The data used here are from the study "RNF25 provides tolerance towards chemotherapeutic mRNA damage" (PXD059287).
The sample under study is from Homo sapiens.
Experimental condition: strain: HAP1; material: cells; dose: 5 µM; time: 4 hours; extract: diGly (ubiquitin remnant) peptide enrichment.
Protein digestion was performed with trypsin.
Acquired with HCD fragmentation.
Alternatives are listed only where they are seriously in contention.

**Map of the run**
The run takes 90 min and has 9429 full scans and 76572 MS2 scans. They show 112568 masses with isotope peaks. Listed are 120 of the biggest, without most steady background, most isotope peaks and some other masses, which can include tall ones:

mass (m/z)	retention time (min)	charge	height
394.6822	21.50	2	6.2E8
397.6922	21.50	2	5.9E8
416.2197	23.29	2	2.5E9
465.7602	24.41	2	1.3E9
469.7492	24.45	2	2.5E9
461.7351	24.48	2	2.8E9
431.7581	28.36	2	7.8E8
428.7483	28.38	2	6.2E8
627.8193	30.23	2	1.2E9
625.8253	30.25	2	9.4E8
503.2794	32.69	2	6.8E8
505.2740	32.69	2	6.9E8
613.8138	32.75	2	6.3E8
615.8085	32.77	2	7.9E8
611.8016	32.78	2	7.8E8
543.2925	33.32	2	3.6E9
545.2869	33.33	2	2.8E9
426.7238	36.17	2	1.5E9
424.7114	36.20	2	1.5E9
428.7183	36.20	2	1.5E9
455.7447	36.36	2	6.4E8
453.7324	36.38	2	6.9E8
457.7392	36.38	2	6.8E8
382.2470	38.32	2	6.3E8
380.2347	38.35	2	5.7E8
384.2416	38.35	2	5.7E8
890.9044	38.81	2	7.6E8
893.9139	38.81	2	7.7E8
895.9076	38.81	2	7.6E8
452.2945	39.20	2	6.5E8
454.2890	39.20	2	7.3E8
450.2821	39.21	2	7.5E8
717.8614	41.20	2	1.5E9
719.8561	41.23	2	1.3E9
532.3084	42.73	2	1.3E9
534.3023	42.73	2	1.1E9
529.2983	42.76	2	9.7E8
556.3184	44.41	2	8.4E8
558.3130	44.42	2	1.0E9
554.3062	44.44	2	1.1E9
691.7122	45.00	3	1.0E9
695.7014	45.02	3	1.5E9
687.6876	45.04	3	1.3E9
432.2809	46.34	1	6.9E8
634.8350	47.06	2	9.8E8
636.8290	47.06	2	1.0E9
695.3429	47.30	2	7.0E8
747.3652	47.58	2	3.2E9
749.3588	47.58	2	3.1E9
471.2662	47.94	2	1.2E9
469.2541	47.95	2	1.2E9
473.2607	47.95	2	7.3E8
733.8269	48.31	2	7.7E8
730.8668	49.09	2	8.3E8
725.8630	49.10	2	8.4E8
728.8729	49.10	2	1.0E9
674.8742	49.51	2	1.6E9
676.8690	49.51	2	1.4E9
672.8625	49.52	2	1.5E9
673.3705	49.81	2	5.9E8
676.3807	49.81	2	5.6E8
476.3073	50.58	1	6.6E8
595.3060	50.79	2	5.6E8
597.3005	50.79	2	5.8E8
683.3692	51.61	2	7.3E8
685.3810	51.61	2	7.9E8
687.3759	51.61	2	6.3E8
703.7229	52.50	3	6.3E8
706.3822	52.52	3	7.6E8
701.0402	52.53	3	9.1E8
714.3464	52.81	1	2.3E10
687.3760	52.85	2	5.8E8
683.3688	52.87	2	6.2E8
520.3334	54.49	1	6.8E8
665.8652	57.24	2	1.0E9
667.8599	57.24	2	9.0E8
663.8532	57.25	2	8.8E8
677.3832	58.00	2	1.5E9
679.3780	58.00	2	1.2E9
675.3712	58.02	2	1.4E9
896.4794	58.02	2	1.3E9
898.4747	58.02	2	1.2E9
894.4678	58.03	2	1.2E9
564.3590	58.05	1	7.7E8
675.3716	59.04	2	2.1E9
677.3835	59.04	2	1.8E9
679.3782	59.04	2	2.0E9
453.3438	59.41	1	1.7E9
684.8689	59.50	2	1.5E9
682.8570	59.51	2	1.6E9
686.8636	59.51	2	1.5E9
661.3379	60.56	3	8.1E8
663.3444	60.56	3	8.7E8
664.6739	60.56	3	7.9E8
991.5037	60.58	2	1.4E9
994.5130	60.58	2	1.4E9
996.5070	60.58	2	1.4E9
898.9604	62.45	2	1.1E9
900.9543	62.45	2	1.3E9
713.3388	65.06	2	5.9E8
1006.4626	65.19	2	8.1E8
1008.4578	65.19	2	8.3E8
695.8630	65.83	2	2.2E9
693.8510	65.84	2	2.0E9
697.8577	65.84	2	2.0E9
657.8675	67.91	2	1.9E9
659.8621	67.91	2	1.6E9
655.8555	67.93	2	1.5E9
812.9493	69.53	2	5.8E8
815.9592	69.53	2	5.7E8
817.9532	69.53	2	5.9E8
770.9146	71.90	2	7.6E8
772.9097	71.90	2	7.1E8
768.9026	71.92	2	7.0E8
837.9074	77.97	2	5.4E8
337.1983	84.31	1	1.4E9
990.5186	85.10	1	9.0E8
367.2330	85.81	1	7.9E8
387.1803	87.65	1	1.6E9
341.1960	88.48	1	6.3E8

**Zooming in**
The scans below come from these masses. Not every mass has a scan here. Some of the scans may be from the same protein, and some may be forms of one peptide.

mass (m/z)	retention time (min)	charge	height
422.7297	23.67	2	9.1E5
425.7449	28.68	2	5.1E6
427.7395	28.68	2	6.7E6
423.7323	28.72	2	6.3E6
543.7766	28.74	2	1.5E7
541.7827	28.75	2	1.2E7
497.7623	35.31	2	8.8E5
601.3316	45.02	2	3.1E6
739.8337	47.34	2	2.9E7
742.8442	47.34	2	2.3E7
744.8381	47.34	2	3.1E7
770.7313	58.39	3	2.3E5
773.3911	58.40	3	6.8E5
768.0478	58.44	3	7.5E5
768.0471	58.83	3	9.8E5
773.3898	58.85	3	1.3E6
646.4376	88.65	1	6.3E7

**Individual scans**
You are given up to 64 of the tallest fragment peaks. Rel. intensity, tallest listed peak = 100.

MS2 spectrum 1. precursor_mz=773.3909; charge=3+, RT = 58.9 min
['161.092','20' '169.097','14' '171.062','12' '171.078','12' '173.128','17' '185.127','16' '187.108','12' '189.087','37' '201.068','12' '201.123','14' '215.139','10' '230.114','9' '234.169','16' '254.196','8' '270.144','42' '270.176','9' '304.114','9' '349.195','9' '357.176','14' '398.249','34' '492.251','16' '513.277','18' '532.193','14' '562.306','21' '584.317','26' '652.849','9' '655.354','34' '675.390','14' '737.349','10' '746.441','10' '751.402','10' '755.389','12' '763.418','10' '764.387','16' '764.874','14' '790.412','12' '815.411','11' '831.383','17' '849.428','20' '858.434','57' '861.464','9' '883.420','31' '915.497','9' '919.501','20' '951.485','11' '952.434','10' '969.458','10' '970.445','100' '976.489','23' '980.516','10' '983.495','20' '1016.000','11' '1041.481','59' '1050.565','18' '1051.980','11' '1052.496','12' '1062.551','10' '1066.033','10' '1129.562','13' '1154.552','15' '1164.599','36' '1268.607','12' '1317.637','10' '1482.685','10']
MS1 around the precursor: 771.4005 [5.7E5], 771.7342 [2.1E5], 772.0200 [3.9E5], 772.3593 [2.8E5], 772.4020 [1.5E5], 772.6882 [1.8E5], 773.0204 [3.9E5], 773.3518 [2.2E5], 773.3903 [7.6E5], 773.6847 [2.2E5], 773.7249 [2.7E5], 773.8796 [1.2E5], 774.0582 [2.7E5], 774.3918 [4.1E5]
Candidates: {"STVSLDPK[+8.0142]DVNLASC[+125.0477]AADGSVK[+8.0142]": "very likely"}
From: U4/U6 small nuclear ribonucleoprotein Prp4 (PRPF4, O43172)
Ion assignments: a2 = 161.09 | int(VS-H2O) = 169.10 | b2-H2O = 171.08 | int(TV-CO) = 173.13 | int(LA) = 185.13 | int(VS) = 187.11 | b2 = 189.09 | int(TV) = 201.12 | int(PK[+8.0142]) = 234.17 | y2 = 254.20 | b3-H2O = 270.14 | int(DPK[+8.0142]) = 349.20 | b4-H2O = 357.18 | y4 = 398.25 | y5 = 513.28 | int(PK[+8.0142]DVN) = 562.31 | y6 = 584.32 | y7 = 655.35 | int(PK[+8.0142]DVNL) = 675.39 | y16-H2O++ = 849.43 | y16++ = 858.43 | y8 = 883.42 | b9 = 951.49 | y9-H2O = 952.43 | y9 = 970.45 | y19++ = 1016.00 | y10 = 1041.48 | b10 = 1050.57 | y11 = 1154.55 | b11 = 1164.60 | y12 = 1268.61 | y14 = 1482.69

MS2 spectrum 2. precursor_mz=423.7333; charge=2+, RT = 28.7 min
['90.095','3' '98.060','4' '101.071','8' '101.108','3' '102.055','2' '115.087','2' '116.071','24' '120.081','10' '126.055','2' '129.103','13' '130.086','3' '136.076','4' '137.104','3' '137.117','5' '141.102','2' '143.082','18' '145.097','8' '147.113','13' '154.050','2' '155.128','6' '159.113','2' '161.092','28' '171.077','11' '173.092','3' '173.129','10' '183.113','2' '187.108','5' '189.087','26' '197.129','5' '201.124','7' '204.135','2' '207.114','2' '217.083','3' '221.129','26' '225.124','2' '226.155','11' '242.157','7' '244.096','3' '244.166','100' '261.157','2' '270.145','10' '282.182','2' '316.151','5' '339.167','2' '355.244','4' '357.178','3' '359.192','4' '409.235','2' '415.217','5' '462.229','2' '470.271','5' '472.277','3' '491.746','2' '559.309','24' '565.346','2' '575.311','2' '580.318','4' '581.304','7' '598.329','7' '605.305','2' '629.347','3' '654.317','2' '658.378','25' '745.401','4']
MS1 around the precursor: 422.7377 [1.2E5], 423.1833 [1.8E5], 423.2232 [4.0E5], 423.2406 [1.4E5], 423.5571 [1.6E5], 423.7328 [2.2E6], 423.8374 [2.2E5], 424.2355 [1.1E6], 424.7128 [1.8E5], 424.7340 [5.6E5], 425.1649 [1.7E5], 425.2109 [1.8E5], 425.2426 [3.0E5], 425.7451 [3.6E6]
Candidates: {"STVSLDPK": "near certain"}
From: U4/U6 small nuclear ribonucleoprotein Prp4 (PRPF4, O43172)
Ion assignments: imm K = 101.11 | y1-H2O = 129.10 | y1-NH3 = 130.09 | y1 = 147.11 | int(VS-CO) = 159.11 | a2 = 161.09 | b2-H2O = 171.08 | int(TV-CO) = 173.13 | int(TV-H2O) = 183.11 | int(VS) = 187.11 | b2 = 189.09 | int(TV) = 201.12 | y2-H2O = 226.16 | y2 = 244.17 | b3-H2O = 270.15 | int(SLD) = 316.15 | b4-H2O = 357.18 | y3 = 359.19 | prec-NH3++ = 415.22 | y4 = 472.28 | y5 = 559.31 | y6 = 658.38

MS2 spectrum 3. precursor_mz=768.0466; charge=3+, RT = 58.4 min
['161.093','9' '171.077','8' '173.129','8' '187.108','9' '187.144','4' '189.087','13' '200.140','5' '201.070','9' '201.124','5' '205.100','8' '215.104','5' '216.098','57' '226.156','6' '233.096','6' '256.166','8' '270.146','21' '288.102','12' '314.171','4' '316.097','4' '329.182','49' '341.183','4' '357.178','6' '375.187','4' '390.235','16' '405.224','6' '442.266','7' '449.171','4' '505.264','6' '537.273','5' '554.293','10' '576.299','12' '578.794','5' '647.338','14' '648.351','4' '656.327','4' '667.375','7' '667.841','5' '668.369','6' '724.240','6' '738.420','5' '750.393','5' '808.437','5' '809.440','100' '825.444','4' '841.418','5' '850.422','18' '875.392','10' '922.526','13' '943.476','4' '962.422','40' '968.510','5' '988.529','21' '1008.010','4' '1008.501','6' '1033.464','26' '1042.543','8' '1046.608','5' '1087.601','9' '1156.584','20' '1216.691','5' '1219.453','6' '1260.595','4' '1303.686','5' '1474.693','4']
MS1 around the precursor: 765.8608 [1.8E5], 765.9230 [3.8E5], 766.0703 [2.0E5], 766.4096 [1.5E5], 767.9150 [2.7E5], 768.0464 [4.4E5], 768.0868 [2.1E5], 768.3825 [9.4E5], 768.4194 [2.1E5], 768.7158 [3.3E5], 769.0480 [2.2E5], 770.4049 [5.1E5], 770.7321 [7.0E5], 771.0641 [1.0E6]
Candidates: {"STVSLDPKDVNLASC[+125.0477]AADGSVK": "very likely"}
From: U4/U6 small nuclear ribonucleoprotein Prp4 (PRPF4, O43172)
Ion assignments: a2 = 161.09 | b2-H2O = 171.08 | y4-NH3++ = 187.11 | b2 = 189.09 | b3-H2O = 270.15 | int(DPK) = 341.18 | b4-H2O = 357.18 | b4 = 375.19 | y4 = 390.24 | y5 = 505.26 | int(PKDVN) = 554.29 | y6 = 576.30 | b11++ = 578.79 | y7 = 647.34 | int(PKDVNL) = 667.38 | y16-H2O++ = 841.42 | y16++ = 850.42 | y8 = 875.39 | b9 = 943.48 | y9 = 962.42 | y10 = 1033.46 | b10 = 1042.54 | b11 = 1156.58 | y12 = 1260.60 | y14 = 1474.69

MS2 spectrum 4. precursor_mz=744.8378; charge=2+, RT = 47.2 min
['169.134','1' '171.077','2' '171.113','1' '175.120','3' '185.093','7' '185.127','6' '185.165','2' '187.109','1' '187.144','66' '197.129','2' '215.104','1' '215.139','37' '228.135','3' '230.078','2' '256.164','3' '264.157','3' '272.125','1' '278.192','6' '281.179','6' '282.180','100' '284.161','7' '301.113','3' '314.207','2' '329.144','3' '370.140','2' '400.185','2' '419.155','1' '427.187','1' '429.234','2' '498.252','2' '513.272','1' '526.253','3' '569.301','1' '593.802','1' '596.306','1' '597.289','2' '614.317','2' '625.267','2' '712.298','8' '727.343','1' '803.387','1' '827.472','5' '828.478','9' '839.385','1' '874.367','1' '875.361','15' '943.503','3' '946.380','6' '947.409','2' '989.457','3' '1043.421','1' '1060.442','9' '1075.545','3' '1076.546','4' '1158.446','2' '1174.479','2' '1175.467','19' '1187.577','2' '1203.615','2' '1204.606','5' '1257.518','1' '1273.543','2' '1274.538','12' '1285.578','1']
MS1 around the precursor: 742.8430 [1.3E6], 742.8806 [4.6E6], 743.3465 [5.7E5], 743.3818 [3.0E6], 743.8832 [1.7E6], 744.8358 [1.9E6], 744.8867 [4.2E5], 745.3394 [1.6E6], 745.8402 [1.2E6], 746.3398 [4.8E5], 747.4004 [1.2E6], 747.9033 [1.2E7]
Candidates: {"TLVDNAYSC[+125.0477]DPR[+10.0083]": "very likely"}
From: DnaJ homolog subfamily C member 2 (DNAJC2, Q99543)
Ion assignments: y1 = 185.13 | int(VD-CO) = 187.11 | a2 = 187.14 | b2-H2O = 197.13 | int(VD) = 215.10 | b2 = 215.14 | int(DN) = 230.08 | y2 = 282.18 | int(DNA) = 301.11 | b3 = 314.21 | int(VDN) = 329.14 | int(VDNA) = 400.19 | b4 = 429.23 | b5-NH3 = 526.25 | b6-H2O = 596.31 | b6-NH3 = 597.29 | b6 = 614.32 | y4 = 625.27 | y5 = 712.30 | y6 = 875.36 | y8-NH3 = 1043.42 | y8 = 1060.44 | y9-NH3 = 1158.45 | y9 = 1175.47 | y10-NH3 = 1257.52 | y10 = 1274.54

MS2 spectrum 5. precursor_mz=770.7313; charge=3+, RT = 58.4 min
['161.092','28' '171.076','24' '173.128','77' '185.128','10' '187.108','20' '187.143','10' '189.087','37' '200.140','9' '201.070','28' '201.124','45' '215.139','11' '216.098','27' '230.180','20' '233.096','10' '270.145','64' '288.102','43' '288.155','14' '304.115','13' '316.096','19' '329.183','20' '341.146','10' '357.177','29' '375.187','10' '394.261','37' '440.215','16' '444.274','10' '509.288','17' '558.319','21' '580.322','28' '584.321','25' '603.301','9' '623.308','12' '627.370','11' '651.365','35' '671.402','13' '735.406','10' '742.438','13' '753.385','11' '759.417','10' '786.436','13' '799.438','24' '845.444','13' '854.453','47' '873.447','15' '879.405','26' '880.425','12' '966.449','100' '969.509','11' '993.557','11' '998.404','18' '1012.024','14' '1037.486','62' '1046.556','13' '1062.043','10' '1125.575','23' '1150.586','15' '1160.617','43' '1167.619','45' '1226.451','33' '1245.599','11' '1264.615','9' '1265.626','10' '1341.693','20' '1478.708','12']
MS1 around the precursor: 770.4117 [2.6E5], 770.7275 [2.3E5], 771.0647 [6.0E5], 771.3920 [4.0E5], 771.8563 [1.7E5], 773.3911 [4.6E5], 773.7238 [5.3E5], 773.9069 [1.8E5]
Against scan 3, this peptide measures about 8.05 Da heavier. The peaks in common include that scan's b2 and b4. Moved by the same mass, divided by the ion's charge: scan 3's y16++ to 854.45.
Candidates: {"STVSLDPK[+4.0251]DVNLASC[+125.0477]AADGSVK[+4.0251]": "very likely"}
From: U4/U6 small nuclear ribonucleoprotein Prp4 (PRPF4, O43172)
Ion assignments: a2 = 161.09 | b2-H2O = 171.08 | int(TV-CO) = 173.13 | int(LA) = 185.13 | int(VS) = 187.11 | b2 = 189.09 | int(TV) = 201.12 | int(PK[+4.0251]) = 230.18 | b3-H2O = 270.15 | int(SC[+125.0477]-CO) = 288.10 | b3 = 288.16 | int(SC[+125.0477]) = 316.10 | b4-H2O = 357.18 | b4 = 375.19 | y4 = 394.26 | y8++ = 440.22 | int(PK[+4.0251]DV) = 444.27 | y5 = 509.29 | int(PK[+4.0251]DVN) = 558.32 | y6 = 580.32 | b6 = 603.30 | y7 = 651.37 | int(PK[+4.0251]DVNL) = 671.40 | y16-H2O++ = 845.44 | y16++ = 854.45 | y8 = 879.41 | y9 = 966.45 | y19++ = 1012.02 | y10 = 1037.49 | b10 = 1046.56 | y11 = 1150.59 | b11 = 1160.62 | y12 = 1264.62 | y12 isotope = 1265.63 | y14 = 1478.71

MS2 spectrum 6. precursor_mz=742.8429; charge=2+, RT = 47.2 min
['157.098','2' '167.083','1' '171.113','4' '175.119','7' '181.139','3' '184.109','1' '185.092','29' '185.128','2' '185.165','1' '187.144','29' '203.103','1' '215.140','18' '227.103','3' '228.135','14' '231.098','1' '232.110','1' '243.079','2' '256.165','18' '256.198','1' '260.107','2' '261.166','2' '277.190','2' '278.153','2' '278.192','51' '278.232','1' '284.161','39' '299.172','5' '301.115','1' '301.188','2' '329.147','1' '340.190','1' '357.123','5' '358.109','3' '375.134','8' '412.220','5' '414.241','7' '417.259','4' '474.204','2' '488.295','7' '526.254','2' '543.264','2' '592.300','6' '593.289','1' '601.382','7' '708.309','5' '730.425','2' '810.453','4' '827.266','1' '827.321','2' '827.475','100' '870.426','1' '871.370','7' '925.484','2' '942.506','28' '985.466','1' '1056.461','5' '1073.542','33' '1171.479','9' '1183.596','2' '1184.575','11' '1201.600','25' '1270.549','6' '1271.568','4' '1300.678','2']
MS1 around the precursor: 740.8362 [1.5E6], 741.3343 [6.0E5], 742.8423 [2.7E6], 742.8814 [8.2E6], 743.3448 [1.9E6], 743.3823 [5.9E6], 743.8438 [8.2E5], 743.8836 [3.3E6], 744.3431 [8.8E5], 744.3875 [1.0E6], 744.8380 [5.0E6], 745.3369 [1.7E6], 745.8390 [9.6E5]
Against scan 4, the neutral mass is about 3.99 Da lighter. Shared peaks include scan 4's b2. Shifted by that mass: scan 4's y1 to 181.14, y2 to 278.19, y5 to 708.31, y6 to 871.37, y8 to 1056.46.
Candidates: {"TLVDNAYSC[+125.0477]DPR[+6.0201]": "very likely"}
From: DnaJ homolog subfamily C member 2 (DNAJC2, Q99543)
Ion assignments: y1 = 181.14 | a2 = 187.14 | b2 = 215.14 | y2-NH3 = 261.17 | y2 = 278.19 | int(DNA) = 301.12 | int(VDN) = 329.15 | b5-NH3 = 526.25 | y5 = 708.31 | y6 = 871.37 | y8 = 1056.46 | y9 = 1171.48 | y10 = 1270.55

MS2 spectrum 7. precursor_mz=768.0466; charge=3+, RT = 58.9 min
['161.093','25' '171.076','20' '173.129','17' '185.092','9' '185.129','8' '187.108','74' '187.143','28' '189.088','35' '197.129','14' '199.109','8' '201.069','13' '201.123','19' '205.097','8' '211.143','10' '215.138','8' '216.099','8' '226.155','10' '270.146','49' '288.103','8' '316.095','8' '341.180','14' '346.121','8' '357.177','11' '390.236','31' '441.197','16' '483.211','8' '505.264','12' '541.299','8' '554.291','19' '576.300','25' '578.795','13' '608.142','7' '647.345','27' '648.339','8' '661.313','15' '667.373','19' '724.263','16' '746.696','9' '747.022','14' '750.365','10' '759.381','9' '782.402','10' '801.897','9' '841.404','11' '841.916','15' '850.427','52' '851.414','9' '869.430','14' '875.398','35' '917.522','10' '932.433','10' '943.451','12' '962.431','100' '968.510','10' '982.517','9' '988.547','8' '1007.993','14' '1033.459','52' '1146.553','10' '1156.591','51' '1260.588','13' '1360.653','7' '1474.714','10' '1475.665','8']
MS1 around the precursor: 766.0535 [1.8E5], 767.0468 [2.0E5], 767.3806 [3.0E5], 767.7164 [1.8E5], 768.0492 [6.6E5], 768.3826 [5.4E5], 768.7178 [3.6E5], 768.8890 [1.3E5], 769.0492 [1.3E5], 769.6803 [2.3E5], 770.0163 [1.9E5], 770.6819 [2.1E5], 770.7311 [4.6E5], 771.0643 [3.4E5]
The same precursor as scan 3 and at about the same time. Shared peaks include that scan's y5, y6, y7, y8, y9, y10, y12 and y16++.
Candidates: {"STVSLDPKDVNLASC[+125.0477]AADGSVK": "very likely"}
From: U4/U6 small nuclear ribonucleoprotein Prp4 (PRPF4, O43172)
Ion assignments: a2 = 161.09 | b2-H2O = 171.08 | int(TV-CO) = 173.13 | int(LA) = 185.13 | y4-NH3++ = 187.11 | b2 = 189.09 | int(TV) = 201.12 | int(PK) = 226.16 | b3-H2O = 270.15 | int(SC[+125.0477]-CO) = 288.10 | int(SC[+125.0477]) = 316.10 | int(DPK) = 341.18 | b4-H2O = 357.18 | y4 = 390.24 | y5 = 505.26 | int(PKDVN) = 554.29 | y6 = 576.30 | b11++ = 578.80 | y7 = 647.35 | y15++ = 801.90 | y16-H2O++ = 841.40 | y16-NH3++ = 841.92 | y16++ = 850.43 | y8 = 875.40 | y9 = 962.43 | y19++ = 1007.99 | y10 = 1033.46 | y11 = 1146.55 | b11 = 1156.59 | y12 = 1260.59

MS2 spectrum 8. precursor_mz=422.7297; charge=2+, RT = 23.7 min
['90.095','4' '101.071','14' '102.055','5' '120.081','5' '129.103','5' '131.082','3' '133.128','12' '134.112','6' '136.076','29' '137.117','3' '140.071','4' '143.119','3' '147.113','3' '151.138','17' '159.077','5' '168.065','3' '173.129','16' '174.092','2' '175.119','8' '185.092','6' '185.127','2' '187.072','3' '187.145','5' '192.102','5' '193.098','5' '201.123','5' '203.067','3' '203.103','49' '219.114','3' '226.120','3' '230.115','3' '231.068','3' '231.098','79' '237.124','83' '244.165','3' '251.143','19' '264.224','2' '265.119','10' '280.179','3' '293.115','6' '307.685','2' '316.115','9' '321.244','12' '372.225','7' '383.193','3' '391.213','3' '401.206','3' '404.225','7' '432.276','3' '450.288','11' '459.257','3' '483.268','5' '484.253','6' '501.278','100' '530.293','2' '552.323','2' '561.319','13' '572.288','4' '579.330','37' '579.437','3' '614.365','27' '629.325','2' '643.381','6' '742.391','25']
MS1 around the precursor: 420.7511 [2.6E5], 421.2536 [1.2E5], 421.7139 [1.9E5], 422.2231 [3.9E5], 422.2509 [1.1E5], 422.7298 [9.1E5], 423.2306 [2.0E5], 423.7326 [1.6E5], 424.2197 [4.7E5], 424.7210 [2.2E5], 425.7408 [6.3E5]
Candidates: unknown

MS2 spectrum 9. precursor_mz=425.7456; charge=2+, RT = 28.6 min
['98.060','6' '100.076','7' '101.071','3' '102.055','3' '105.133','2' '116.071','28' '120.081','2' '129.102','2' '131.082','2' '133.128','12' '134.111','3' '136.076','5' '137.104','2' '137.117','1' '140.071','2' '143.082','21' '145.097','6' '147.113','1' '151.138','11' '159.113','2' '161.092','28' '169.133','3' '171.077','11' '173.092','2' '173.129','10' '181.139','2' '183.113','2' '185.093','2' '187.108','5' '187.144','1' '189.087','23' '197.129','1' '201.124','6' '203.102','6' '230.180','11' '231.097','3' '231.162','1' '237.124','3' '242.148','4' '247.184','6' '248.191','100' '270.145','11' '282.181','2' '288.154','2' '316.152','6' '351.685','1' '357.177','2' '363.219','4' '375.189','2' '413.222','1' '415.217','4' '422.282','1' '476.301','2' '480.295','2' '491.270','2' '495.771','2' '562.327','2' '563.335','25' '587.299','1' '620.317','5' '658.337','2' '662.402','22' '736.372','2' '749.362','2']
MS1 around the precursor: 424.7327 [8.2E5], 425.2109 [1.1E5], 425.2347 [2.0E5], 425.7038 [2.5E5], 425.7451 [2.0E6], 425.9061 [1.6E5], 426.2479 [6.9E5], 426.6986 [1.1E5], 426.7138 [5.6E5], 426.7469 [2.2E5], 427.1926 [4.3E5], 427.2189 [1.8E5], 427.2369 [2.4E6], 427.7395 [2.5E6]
Compared with scan 2, the neutral mass is about 4.02 Da heavier. Shared peaks include scan 2's b2. Moved by the same mass: scan 2's y1 to 151.14, y2 to 248.19, y3 to 363.22, y4 to 476.30, y5 to 563.34.
Candidates: {"STVSLDPK[Label:2H(4)]": "near certain"}
From: U4/U6 small nuclear ribonucleoprotein Prp4 (PRPF4, O43172)
Ion assignments: y1-H2O = 133.13 | y1-NH3 = 134.11 | y1 = 151.14 | int(VS-CO) = 159.11 | a2 = 161.09 | b2-H2O = 171.08 | int(TV-CO) = 173.13 | int(TV-H2O) = 183.11 | int(VS) = 187.11 | b2 = 189.09 | int(TV) = 201.12 | y2-H2O = 230.18 | y2-NH3 = 231.16 | y2 = 248.19 | b3-H2O = 270.15 | b3 = 288.15 | int(SLD) = 316.15 | b4-H2O = 357.18 | y3 = 363.22 | b4 = 375.19 | int(VSLD) = 415.22 | y4 = 476.30 | y5 = 563.34 | y6 = 662.40

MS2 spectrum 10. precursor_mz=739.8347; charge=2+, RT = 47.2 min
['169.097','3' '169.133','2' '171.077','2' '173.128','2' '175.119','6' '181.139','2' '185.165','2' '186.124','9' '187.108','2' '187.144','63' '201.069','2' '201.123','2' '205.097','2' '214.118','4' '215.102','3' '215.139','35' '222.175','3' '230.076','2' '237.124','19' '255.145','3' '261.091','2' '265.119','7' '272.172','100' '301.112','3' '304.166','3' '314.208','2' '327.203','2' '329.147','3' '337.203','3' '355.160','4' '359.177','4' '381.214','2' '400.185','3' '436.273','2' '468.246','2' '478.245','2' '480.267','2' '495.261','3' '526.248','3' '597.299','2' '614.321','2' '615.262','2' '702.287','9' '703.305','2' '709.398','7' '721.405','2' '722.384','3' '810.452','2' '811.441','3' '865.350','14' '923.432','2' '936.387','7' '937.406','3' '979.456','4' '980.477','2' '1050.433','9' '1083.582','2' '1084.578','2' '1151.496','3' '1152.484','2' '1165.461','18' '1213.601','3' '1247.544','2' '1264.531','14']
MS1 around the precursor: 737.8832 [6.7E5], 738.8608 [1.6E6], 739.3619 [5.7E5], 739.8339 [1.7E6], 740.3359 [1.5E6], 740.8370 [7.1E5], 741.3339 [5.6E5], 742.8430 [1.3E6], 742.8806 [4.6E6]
Against scan 6, the neutral mass is about 6.02 Da lighter. The peaks in common include that scan's b2. Moved by the same mass: that scan's y1 to 175.12, y2 to 272.17, y5 to 702.29, y6 to 865.35, y8 to 1050.43.
Candidates: {"TLVDNAYSC[+125.0477]DPR": "very likely"}
From: DnaJ homolog subfamily C member 2 (DNAJC2, Q99543)
Ion assignments: y1 = 175.12 | int(VD-CO) = 187.11 | a2 = 187.14 | int(VD) = 215.10 | b2 = 215.14 | int(DN) = 230.08 | y2-NH3 = 255.15 | y2 = 272.17 | b3 = 314.21 | int(VDN) = 329.15 | int(VDNA) = 400.19 | b5-NH3 = 526.25 | b6 = 614.32 | y4 = 615.26 | y5 = 702.29 | y6 = 865.35 | y7 = 936.39 | y8 = 1050.43 | y9 = 1165.46 | y10 = 1264.53

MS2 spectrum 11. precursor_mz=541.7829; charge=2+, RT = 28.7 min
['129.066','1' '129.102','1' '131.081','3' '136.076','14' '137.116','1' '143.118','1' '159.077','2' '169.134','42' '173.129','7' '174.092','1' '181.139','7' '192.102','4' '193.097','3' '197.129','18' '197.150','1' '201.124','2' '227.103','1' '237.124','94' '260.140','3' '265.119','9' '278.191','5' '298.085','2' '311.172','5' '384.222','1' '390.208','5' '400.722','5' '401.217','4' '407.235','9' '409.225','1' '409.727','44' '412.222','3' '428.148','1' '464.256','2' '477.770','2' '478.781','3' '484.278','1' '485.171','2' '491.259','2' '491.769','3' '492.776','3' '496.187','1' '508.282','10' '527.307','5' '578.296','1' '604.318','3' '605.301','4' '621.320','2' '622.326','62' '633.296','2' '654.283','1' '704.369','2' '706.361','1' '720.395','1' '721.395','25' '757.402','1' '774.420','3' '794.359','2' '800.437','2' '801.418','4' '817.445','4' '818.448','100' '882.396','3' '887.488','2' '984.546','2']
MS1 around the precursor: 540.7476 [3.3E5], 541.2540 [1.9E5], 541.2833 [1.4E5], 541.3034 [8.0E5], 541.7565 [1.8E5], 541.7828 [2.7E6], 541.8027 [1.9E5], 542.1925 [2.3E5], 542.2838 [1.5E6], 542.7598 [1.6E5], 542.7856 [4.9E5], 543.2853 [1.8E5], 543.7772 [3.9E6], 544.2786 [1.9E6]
Candidates: {"TYPVNTPER[Label:13C(6)]": "near certain"}
From: DnaJ homolog subfamily C member 2 (DNAJC2, Q99543)
Ion assignments: imm Y = 136.08 | int(PV-CO) = 169.13 | y1 = 181.14 | int(PV) = 197.13 | int(PE) = 227.10 | a2 = 237.12 | b2 = 265.12 | int(PVN) = 311.17 | y3-NH3 = 390.21 | y7-H2O++ = 400.72 | y7-NH3++ = 401.22 | y3 = 407.24 | y7++ = 409.73 | int(PVNT) = 412.22 | y8++ = 491.26 | y4 = 508.28 | y5-H2O = 604.32 | y5-NH3 = 605.30 | y5 = 622.33 | y6-NH3 = 704.37 | y6 = 721.40 | y7-H2O = 800.44 | y7-NH3 = 801.42 | y7 = 818.45

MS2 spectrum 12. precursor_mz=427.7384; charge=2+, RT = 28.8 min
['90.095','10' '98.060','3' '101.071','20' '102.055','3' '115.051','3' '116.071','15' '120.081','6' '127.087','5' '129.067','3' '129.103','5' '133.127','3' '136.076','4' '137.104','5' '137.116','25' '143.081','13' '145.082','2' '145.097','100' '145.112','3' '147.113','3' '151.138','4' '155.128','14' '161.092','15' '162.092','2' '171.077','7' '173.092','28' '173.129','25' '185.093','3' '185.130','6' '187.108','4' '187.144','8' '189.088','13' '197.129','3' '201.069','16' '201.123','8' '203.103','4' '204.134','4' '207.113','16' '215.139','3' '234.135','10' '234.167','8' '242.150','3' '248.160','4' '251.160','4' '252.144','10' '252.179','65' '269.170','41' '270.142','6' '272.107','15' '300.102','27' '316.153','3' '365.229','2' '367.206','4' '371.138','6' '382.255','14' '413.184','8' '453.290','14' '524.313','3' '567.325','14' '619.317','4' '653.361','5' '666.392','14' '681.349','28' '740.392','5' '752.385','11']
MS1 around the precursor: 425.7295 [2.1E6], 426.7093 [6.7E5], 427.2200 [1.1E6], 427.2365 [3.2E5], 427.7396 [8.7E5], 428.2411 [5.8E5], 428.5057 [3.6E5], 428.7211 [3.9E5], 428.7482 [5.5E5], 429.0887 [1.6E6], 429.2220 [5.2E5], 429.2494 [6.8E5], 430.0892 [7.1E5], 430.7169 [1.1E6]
Against scan 2, the neutral mass is about 8.01 Da heavier. The peaks in common include that scan's b2. Moved by the same mass: that scan's y1 to 155.13, y2 to 252.18, y3 to 367.21, y5 to 567.33, y6 to 666.39.
Candidates: {"STVSLDPK[Label:13C(6)15N(2)]": "near certain"}
From: U4/U6 small nuclear ribonucleoprotein Prp4 (PRPF4, O43172)
Ion assignments: y1-H2O = 137.12 | y1 = 155.13 | a2 = 161.09 | b2-H2O = 171.08 | b2 = 189.09 | y2 = 252.18 | b3-H2O = 270.14 | int(SLD) = 316.15 | y3 = 367.21 | y5 = 567.33 | y6 = 666.39

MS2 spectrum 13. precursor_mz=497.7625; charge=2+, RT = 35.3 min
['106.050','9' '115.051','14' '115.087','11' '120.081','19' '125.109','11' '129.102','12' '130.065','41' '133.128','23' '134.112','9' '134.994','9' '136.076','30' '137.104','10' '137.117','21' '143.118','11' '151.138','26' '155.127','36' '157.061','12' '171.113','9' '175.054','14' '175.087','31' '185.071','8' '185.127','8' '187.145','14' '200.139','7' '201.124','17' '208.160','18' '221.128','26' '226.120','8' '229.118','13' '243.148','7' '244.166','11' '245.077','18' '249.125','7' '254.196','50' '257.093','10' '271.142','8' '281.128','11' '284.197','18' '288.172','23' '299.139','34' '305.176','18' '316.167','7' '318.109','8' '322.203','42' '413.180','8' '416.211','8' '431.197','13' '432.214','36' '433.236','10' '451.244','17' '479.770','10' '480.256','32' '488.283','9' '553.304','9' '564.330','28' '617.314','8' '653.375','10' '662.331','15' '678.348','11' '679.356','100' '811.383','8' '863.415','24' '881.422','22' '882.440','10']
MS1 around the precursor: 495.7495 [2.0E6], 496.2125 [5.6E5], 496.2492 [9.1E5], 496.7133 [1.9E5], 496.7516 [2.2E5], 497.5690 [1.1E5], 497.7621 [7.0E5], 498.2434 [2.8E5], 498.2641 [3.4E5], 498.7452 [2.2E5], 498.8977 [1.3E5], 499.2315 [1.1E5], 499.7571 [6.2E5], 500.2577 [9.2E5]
Candidates: no reliable match

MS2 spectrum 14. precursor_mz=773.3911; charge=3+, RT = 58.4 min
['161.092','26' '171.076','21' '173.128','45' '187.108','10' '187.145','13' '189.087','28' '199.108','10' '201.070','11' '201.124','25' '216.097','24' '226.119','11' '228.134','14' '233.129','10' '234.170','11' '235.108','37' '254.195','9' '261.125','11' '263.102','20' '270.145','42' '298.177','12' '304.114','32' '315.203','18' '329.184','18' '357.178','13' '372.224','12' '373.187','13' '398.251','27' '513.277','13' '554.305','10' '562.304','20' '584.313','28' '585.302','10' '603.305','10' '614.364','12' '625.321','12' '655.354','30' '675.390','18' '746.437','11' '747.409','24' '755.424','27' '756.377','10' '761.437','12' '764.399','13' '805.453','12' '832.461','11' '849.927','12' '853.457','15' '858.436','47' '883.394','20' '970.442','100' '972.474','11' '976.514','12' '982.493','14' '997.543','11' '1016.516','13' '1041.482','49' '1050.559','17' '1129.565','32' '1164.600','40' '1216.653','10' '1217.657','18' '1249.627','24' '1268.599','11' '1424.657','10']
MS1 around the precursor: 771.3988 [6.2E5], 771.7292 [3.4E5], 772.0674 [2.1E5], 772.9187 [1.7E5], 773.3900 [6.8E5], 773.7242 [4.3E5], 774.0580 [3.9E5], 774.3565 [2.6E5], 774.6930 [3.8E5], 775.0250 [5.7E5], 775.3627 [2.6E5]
The same precursor as scan 1 and at about the same time. Recurring here: scan 1's y4, y5, y6, y7, y9, y10, y12 and y16++.
Candidates: {"STVSLDPK[+8.0142]DVNLASC[+125.0477]AADGSVK[+8.0142]": "very likely"}
From: U4/U6 small nuclear ribonucleoprotein Prp4 (PRPF4, O43172)
Ion assignments: a2 = 161.09 | b2-H2O = 171.08 | int(TV-CO) = 173.13 | int(VS) = 187.11 | b2 = 189.09 | int(TV) = 201.12 | int(NL) = 228.13 | int(PK[+8.0142]) = 234.17 | y2 = 254.20 | b3-H2O = 270.15 | b4-H2O = 357.18 | y4 = 398.25 | y5 = 513.28 | y6 = 584.31 | b6 = 603.31 | y7 = 655.35 | int(PK[+8.0142]DVNL) = 675.39 | y16-NH3++ = 849.93 | y16++ = 858.44 | y8 = 883.39 | y9 = 970.44 | y10 = 1041.48 | b10 = 1050.56 | b11 = 1164.60 | y12 = 1268.60

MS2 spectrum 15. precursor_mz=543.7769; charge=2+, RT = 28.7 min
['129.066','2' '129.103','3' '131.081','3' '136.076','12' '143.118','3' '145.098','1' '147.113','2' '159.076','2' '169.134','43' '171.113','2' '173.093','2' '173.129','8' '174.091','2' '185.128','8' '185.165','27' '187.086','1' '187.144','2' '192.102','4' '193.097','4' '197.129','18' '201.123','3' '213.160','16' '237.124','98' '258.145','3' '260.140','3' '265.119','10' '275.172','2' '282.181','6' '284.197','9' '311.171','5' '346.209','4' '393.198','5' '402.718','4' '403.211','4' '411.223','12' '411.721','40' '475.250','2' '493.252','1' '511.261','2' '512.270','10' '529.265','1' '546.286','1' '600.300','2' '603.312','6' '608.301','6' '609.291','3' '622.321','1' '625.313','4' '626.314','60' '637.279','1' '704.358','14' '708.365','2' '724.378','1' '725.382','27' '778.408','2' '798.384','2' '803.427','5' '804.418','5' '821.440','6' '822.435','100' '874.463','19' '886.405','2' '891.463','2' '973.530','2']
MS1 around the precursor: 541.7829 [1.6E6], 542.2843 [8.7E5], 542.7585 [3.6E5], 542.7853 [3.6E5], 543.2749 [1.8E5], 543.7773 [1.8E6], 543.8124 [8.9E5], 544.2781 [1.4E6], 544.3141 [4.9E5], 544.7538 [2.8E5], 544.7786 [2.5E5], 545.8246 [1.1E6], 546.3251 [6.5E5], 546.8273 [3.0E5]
Against scan 11, the neutral mass is about 3.99 Da heavier. Shared peaks include that scan's b2. Shifted by that mass: scan 11's y1 to 185.13, y3 to 411.22, y4 to 512.27, y5 to 626.31, y6 to 725.38.
Candidates: {"TYPVNTPER[Label:13C(6)15N(4)]": "near certain"}
From: DnaJ homolog subfamily C member 2 (DNAJC2, Q99543)
Ion assignments: imm Y = 136.08 | int(PV-CO) = 169.13 | y1 = 185.13 | int(PV) = 197.13 | a2 = 237.12 | b2 = 265.12 | int(PVN) = 311.17 | y7-H2O++ = 402.72 | y7-NH3++ = 403.21 | y3 = 411.22 | y7++ = 411.72 | y8++ = 493.25 | y4 = 512.27 | y5-H2O = 608.30 | y5-NH3 = 609.29 | y5 = 626.31 | y6 = 725.38 | y7-H2O = 804.42 | y7 = 822.44

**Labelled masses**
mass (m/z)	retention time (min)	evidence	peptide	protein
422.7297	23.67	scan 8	unlabelled	-
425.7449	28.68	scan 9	STVSLDPK[Label:2H(4)]	PRPF4
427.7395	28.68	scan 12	STVSLDPK[Label:13C(6)15N(2)]	PRPF4
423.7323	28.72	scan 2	STVSLDPK	PRPF4
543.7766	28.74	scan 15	TYPVNTPER[Label:13C(6)15N(4)]	DNAJC2
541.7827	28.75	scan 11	TYPVNTPER[Label:13C(6)]	DNAJC2
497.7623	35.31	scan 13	unlabelled	-
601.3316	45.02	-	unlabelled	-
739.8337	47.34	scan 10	TLVDNAYSC[+125.0477]DPR	DNAJC2
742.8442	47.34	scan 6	TLVDNAYSC[+125.0477]DPR[+6.0201]	DNAJC2
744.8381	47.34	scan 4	TLVDNAYSC[+125.0477]DPR[+10.0083]	DNAJC2
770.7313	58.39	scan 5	STVSLDPK[+4.0251]DVNLASC[+125.0477]AADGSVK[+4.0251]	PRPF4
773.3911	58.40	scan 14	STVSLDPK[+8.0142]DVNLASC[+125.0477]AADGSVK[+8.0142]	PRPF4
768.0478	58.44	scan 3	STVSLDPKDVNLASC[+125.0477]AADGSVK	PRPF4
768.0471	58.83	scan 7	STVSLDPKDVNLASC[+125.0477]AADGSVK	PRPF4
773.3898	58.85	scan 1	STVSLDPK[+8.0142]DVNLASC[+125.0477]AADGSVK[+8.0142]	PRPF4
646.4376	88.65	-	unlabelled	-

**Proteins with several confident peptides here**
- Scans 1, 2, 3, 5, 7, 9, 12 and 14: 2 peptides of U4/U6 small nuclear ribonucleoprotein Prp4 (PRPF4, O43172). These scans cover residues 285-306 of its 522 residues.
- Scans 4, 6, 10, 11 and 15: 2 peptides of DnaJ homolog subfamily C member 2 (DNAJC2, Q99543). These scans cover residues 268-279 and 568-576 of its 621 residues.